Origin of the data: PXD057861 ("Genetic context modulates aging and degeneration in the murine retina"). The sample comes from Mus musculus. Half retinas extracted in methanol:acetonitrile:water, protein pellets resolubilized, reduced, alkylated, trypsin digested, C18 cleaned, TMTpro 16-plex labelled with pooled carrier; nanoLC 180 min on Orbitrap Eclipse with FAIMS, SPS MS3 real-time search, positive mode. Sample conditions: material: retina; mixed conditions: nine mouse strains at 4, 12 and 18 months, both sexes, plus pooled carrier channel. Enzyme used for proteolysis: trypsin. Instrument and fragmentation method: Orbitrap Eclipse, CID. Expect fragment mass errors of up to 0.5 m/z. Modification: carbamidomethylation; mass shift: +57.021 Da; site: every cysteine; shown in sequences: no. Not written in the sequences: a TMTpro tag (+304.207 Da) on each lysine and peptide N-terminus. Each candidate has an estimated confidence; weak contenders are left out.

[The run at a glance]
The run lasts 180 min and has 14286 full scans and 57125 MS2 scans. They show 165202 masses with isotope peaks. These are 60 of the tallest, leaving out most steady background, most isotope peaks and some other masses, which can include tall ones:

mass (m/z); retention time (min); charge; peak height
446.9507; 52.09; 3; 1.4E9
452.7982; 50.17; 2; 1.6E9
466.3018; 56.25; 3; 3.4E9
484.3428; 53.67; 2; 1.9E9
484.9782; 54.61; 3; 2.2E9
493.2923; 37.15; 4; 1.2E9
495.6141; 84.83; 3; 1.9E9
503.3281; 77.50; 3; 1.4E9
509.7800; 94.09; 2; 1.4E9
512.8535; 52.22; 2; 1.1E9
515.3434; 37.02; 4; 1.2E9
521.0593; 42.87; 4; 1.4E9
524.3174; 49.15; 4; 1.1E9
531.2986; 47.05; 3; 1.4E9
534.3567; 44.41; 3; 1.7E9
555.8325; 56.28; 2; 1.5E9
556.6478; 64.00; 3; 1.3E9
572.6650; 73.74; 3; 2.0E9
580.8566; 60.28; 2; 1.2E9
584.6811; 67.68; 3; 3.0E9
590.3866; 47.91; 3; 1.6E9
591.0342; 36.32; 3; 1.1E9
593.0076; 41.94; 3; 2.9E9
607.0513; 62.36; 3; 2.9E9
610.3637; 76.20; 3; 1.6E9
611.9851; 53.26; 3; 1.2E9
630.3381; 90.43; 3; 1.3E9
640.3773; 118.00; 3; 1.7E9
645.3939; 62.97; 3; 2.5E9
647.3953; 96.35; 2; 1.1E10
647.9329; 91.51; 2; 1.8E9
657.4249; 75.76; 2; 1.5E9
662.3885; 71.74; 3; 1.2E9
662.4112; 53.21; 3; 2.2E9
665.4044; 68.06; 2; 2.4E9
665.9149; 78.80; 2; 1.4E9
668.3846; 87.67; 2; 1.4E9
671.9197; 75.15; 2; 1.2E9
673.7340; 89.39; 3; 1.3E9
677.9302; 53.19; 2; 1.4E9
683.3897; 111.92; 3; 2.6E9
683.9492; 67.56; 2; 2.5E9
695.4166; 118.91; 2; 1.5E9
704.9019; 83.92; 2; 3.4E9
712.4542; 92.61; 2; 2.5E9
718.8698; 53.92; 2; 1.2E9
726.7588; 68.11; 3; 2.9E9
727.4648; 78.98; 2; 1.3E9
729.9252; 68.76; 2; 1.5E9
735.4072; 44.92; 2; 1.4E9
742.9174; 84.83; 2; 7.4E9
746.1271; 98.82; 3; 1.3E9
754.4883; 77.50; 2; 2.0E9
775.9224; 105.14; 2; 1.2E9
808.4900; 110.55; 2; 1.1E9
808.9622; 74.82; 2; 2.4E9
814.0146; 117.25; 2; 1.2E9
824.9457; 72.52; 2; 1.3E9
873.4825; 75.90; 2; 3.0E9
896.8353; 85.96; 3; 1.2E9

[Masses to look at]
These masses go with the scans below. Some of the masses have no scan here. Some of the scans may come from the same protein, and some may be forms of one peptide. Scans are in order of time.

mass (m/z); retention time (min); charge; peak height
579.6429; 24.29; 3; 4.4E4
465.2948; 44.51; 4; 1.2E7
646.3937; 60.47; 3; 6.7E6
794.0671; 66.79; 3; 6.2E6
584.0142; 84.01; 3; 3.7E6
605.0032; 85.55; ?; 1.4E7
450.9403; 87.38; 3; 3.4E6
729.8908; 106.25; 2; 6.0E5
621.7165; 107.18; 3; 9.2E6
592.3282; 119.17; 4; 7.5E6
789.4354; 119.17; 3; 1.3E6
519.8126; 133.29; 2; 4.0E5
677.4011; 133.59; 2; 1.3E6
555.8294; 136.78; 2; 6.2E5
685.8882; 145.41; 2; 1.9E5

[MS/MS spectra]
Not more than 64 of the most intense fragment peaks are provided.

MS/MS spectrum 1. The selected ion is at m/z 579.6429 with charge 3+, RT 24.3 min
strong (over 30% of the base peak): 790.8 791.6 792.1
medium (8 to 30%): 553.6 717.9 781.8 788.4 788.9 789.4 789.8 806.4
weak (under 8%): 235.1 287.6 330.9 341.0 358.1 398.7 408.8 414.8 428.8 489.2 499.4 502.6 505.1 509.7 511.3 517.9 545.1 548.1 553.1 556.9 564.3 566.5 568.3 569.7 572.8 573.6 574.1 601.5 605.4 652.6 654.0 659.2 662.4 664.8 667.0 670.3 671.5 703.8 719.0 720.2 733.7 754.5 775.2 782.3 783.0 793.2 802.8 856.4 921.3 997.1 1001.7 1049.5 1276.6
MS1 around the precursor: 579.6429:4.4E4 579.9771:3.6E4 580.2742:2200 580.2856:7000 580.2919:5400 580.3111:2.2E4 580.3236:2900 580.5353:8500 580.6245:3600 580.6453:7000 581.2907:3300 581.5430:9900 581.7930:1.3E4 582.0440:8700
Ranking: {"RQVQGMQSSQQR": "very strong, 99%"}
Matched peaks:
  605.4 y(5)
  1049.5 y(9)
  1276.6 y(11)
  408.8 b(4)++
  654.0 b(9)++
  717.9 b(10)++
  781.8 b(11)++

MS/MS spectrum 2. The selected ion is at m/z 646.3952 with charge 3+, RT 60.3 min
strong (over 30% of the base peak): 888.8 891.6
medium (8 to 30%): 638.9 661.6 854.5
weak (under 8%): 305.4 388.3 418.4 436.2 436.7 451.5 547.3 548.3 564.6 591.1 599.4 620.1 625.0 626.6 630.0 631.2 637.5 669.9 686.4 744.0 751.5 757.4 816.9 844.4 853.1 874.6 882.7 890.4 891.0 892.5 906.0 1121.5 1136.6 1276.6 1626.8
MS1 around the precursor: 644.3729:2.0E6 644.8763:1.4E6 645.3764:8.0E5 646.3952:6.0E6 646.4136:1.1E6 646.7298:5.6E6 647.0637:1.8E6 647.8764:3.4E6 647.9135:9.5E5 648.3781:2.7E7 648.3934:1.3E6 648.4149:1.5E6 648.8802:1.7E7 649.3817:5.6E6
Ranking: {"MYSASKPLK": "very strong, 99%"}
Matched peaks:
  451.5 y(1)
  661.6 y(3)
  591.1 y(5)++
  626.6 y(6)++
  418.4 y(6)+++
  751.5 y(8)++
  686.4 b(3)
  638.9 b(6)++
  744.0 b(8)++
  630.0 b(6)-H2O++

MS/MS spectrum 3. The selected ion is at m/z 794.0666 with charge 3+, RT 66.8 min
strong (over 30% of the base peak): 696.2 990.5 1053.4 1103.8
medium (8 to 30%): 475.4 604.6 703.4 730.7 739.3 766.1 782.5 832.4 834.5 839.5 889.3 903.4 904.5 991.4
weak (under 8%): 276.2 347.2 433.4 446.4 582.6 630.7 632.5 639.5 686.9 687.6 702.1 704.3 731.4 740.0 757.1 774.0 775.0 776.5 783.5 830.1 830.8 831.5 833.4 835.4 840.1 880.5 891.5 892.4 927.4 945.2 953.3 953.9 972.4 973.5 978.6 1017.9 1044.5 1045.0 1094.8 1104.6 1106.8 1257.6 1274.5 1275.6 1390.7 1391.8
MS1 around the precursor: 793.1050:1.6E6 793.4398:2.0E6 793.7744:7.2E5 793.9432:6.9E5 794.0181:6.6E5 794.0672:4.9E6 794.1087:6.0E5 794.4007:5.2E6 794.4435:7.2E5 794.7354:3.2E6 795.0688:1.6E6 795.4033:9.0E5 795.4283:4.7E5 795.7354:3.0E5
Ranking: {"QQAAMGSQGNLSAEVEQATR": "very strong, 99%"}
Matched peaks:
  276.2 y(2)
  347.2 y(3)
  475.4 y(4)
  832.4 y(7)
  903.4 y(8)
  990.5 y(9)
  702.1 y(13)++
  774.0 y(15)++
  433.4 b(1)
  632.5 b(3)
  834.5 b(5)
  891.5 b(6)
  978.6 b(7)
  639.5 b(10)++
  1390.7 b(11)
  696.2 b(11)++
  739.3 b(12)++
  889.3 b(15)++
  1053.4 b(18)++
  1103.8 b(19)++
  972.4 y(9)-H2O
  973.5 y(9)-NH3
  1257.6 y(12)-NH3
  686.9 b(11)-H2O++
  766.1 b(13)-H2O++
  703.4 y(6) or b(4)
  839.5 y(16)++ or b(14)++
  833.4 y(7) 13C
  835.4 b(5) 13C
  904.5 y(8) 13C
  991.4 y(9) 13C
  1391.8 b(11) 13C

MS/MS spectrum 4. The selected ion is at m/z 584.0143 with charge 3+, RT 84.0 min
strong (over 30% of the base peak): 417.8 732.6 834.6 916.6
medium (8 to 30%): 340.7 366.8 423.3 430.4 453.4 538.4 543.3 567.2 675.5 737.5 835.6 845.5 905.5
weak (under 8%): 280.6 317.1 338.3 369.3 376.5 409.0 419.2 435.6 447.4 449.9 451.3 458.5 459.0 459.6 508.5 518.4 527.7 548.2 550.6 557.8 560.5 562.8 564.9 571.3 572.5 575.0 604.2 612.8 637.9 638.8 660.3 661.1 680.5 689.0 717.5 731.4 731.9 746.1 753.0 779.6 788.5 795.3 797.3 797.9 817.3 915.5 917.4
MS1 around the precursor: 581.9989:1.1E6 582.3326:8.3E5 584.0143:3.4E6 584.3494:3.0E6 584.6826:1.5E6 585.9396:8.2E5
Ranking: {"AALDGLAPGHLLAAR": "very strong, 99%"}
Matched peaks:
  430.4 y(4)
  543.3 y(5)
  680.5 y(6)
  737.5 y(7)
  369.3 y(7)++
  834.6 y(8)
  417.8 y(8)++
  905.5 y(9)
  453.4 y(9)++
  538.4 y(11)++
  447.4 b(2)
  560.5 b(3)
  675.5 b(4)
  732.6 b(5)
  366.8 b(5)++
  845.5 b(6)
  423.3 b(6)++
  916.6 b(7)
  717.5 b(12)++
  788.5 b(14)++
  835.6 y(8) 13C

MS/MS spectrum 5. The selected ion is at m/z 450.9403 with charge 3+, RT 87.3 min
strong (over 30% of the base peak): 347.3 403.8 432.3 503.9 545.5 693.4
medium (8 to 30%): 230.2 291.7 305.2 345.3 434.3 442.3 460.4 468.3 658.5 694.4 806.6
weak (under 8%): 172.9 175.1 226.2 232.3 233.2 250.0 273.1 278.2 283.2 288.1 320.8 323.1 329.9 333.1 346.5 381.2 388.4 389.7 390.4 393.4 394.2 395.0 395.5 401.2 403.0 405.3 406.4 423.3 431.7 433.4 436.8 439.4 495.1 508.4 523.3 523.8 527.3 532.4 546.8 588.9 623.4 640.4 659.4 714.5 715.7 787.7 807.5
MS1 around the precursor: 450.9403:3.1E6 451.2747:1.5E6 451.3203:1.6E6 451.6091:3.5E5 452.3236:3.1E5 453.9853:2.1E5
Ranking: {"YPQLLSGIR": "very strong, 99%"}
Matched peaks:
  345.3 y(3)
  432.3 y(4)
  545.5 y(5)
  658.5 y(6)
  329.9 y(6)++
  442.3 y(8)++
  468.3 b(1)
  693.4 b(3)
  347.3 b(3)++
  806.6 b(4)
  403.8 b(4)++
  460.4 b(5)++
  503.9 b(6)++
  433.4 y(4) 13C
  659.4 y(6) 13C
  694.4 b(3) 13C
  807.5 b(4) 13C

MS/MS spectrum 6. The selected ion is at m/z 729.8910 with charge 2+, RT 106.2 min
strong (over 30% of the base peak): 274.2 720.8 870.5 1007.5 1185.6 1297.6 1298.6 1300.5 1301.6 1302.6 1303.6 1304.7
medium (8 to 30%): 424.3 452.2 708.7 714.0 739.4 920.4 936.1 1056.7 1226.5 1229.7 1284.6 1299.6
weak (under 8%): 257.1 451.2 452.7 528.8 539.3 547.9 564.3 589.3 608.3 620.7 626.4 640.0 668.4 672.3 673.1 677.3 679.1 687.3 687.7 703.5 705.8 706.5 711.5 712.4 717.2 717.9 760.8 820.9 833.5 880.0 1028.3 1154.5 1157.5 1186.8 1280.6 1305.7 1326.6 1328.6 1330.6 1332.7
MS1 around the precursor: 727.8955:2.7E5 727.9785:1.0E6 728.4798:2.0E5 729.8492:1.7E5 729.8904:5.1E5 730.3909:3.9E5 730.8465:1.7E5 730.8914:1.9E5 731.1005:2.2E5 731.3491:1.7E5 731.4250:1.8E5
Ranking: {"FSSLMWEVR": "very strong, 99%"}
Matched peaks:
  274.2 y(2)
  589.3 y(4)
  833.5 y(6)
  920.4 y(7)
  1007.5 y(8)
  452.2 b(1)
  539.3 b(2)
  626.4 b(3)
  739.4 b(4)
  870.5 b(5)
  1056.7 b(6)
  1185.6 b(7)
  1284.6 b(8)
  257.1 y(2)-NH3
  703.5 y(5)-NH3
  608.3 b(3)-H2O
  424.3 a(1)
  711.5 a(4)
  720.8 prec-H2O++

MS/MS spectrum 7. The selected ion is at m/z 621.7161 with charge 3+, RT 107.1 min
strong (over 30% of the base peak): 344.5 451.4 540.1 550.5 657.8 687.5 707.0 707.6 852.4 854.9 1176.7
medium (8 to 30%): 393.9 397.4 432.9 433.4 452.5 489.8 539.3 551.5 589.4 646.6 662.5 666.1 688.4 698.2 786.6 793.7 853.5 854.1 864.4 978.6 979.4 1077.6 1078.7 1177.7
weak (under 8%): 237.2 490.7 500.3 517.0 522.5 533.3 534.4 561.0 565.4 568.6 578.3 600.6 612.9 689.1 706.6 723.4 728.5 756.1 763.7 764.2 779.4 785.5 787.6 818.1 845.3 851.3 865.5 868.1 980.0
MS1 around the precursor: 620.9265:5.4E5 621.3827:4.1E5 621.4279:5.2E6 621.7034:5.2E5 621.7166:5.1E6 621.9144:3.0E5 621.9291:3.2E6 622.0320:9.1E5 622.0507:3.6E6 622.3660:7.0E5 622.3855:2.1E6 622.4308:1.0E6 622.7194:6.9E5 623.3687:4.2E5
Ranking: {"LDLFANVVHVK": "very strong, 99%"}
Matched peaks:
  451.4 y(1)
  550.5 y(2)
  687.5 y(3)
  344.5 y(3)++
  786.6 y(4)
  393.9 y(4)++
  500.3 y(6)++
  666.1 y(9)++
  723.4 y(10)++
  533.3 b(2)
  646.6 b(3)
  793.7 b(4)
  397.4 b(4)++
  864.4 b(5)
  432.9 b(5)++
  978.6 b(6)
  489.8 b(6)++
  1077.6 b(7)
  539.3 b(7)++
  1176.7 b(8)
  657.8 b(9)++
  707.0 b(10)++
  698.2 b(10)-H2O++
  452.5 y(1) 13C
  551.5 y(2) 13C
  688.4 y(3) 13C
  787.6 y(4) 13C
  865.5 b(5) 13C
  1177.7 b(8) 13C

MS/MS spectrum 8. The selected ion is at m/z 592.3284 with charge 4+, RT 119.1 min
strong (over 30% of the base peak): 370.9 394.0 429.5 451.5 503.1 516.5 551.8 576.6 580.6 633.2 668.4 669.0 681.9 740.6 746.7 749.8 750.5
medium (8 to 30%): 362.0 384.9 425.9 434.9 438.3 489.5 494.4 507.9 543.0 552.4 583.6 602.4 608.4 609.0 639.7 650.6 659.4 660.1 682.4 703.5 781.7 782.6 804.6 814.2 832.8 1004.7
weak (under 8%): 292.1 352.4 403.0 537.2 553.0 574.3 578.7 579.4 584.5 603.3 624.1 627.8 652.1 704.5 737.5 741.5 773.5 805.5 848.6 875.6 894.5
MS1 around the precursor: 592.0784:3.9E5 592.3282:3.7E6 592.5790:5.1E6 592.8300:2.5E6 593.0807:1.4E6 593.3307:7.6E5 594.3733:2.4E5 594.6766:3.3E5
Ranking: {"LALTTAEFLAYQCEK": "very strong, 99%"}
Matched peaks:
  451.5 y(1)
  580.6 y(2)
  740.6 y(3)
  370.9 y(3)++
  434.9 y(4)++
  516.5 y(5)++
  608.4 y(7)++
  681.9 y(8)++
  746.7 y(9)++
  832.8 y(11)++
  489.5 b(2)
  602.4 b(3)
  703.5 b(4)
  804.6 b(5)
  875.6 b(6)
  1004.7 b(7)
  503.1 b(7)++
  576.6 b(8)++
  633.2 b(9)++
  668.4 b(10)++
  749.8 b(11)++
  814.2 b(12)++
  737.5 y(9)-H2O++
  624.1 b(9)-H2O++
  603.3 b(3) 13C
  704.5 b(4) 13C
  741.5 y(3) 13C
  805.5 b(5) 13C

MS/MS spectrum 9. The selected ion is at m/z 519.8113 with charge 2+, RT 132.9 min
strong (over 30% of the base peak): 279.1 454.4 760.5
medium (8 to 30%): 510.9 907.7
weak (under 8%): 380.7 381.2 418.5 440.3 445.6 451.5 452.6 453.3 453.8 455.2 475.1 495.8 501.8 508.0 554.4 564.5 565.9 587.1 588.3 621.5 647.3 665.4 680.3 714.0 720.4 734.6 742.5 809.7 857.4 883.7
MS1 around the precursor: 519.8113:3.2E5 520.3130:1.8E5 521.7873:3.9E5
Ranking: {"LGDGLFL": "very strong, 98%"}
Matched peaks:
  279.1 y(2)
  418.5 b(1)
  647.3 b(4)
  760.5 b(5)
  907.7 b(6)
  510.9 prec-H2O++

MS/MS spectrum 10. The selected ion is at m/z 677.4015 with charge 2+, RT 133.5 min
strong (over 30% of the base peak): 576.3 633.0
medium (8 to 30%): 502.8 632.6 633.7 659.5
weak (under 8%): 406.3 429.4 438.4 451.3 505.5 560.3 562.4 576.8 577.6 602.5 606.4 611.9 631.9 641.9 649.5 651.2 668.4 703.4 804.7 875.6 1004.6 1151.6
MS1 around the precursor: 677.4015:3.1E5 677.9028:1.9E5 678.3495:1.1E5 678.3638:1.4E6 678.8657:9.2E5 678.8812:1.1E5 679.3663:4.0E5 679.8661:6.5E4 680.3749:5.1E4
Compared with scan 8, the neutral mass is about 1012.50 Da lighter. Recurring here: that scan's b(3), b(6) and b(7).
Ranking: {"LALTTAEFLA": "very strong, 99%"}
Matched peaks:
  602.5 b(3)
  875.6 b(6)
  1004.6 b(7)
  1151.6 b(8)
  668.4 prec-H2O++

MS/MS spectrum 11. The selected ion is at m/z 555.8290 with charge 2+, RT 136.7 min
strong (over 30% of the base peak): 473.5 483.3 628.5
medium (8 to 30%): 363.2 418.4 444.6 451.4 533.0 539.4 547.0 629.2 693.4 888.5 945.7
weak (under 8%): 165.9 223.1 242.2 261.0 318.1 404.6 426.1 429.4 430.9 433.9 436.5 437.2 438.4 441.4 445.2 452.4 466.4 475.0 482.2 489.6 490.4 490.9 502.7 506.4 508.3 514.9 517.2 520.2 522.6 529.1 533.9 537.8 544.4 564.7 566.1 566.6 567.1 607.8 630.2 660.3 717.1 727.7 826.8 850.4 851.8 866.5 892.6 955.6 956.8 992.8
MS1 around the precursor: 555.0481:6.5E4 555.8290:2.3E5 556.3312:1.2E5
Ranking: no peptide assigned

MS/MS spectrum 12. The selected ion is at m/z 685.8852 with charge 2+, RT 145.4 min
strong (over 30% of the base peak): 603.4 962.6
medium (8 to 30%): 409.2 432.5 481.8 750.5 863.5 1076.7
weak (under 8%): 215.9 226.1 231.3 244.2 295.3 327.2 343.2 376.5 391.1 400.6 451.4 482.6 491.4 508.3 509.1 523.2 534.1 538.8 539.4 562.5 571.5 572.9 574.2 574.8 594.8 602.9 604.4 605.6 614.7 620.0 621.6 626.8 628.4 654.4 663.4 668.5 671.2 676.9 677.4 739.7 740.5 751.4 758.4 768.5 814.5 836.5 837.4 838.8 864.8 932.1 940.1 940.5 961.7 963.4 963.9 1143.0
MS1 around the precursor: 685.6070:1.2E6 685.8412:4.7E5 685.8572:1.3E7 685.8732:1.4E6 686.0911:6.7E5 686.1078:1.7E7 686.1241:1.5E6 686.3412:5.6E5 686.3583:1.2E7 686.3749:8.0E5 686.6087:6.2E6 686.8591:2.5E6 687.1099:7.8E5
Ranking: {"ALNFLVNEF": "very strong, 99%"}
Matched peaks:
  409.2 y(3)
  508.3 y(4)
  603.4 b(3)
  750.5 b(4)
  863.5 b(5)
  962.6 b(6)
  1076.7 b(7)
  491.4 y(4)-NH3
  676.9 prec-H2O++
  509.1 y(4) 13C

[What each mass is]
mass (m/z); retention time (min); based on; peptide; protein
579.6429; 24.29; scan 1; RQVQGMQSSQQR; Atp6v1g2
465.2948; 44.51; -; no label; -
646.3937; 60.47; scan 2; MYSASKPLK; Ahcy
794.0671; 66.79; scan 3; QQAAMGSQGNLSAEVEQATR; Atp6v1g2
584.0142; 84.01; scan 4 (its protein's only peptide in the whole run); AALDGLAPGHLLAAR; Vsx2 (rests on one peptide)
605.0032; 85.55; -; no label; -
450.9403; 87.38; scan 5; YPQLLSGIR; Ahcy
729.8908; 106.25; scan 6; FSSLMWEVR; Phip
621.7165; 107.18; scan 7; LDLFANVVHVK; Idh3b
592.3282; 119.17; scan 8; LALTTAEFLAYQCEK; Atp6v1b2 (or a close relative)
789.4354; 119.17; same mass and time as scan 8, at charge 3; LALTTAEFLAYQCEK; Atp6v1b2 (or a close relative)
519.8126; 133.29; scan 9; LGDGLFL; Idh3b (or a close relative)
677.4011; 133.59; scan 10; LALTTAEFLA; Atp6v1b2 (or a close relative)
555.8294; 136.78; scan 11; no label; -
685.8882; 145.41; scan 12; ALNFLVNEF; Relch

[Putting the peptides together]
- Scans 1 and 3: 2 peptides of V-type proton ATPase subunit G 2 (Atp6v1g2, Q9WTT4). These scans cover residues 59-90 of its 118 residues.
- Scans 2 and 5: 2 peptides of Adenosylhomocysteinase (Ahcy, P50247). These scans cover residues 38-46 and 143-151 of its 432 residues.
- Scans 7 and 9: 2 peptides of Isocitrate dehydrogenase [NAD] subunit, mitochondrial (Idh3b, Q91VA7). These scans cover residues 135-145 and 223-229 of its 384 residues. 1 of the peptides could also come from a close relative.
- Scans 8 and 10: 2 peptides of V-type proton ATPase subunit B, brain isoform (Atp6v1b2, P62814). These scans cover residues 277-291 of its 511 residues. Each could also come from a close relative.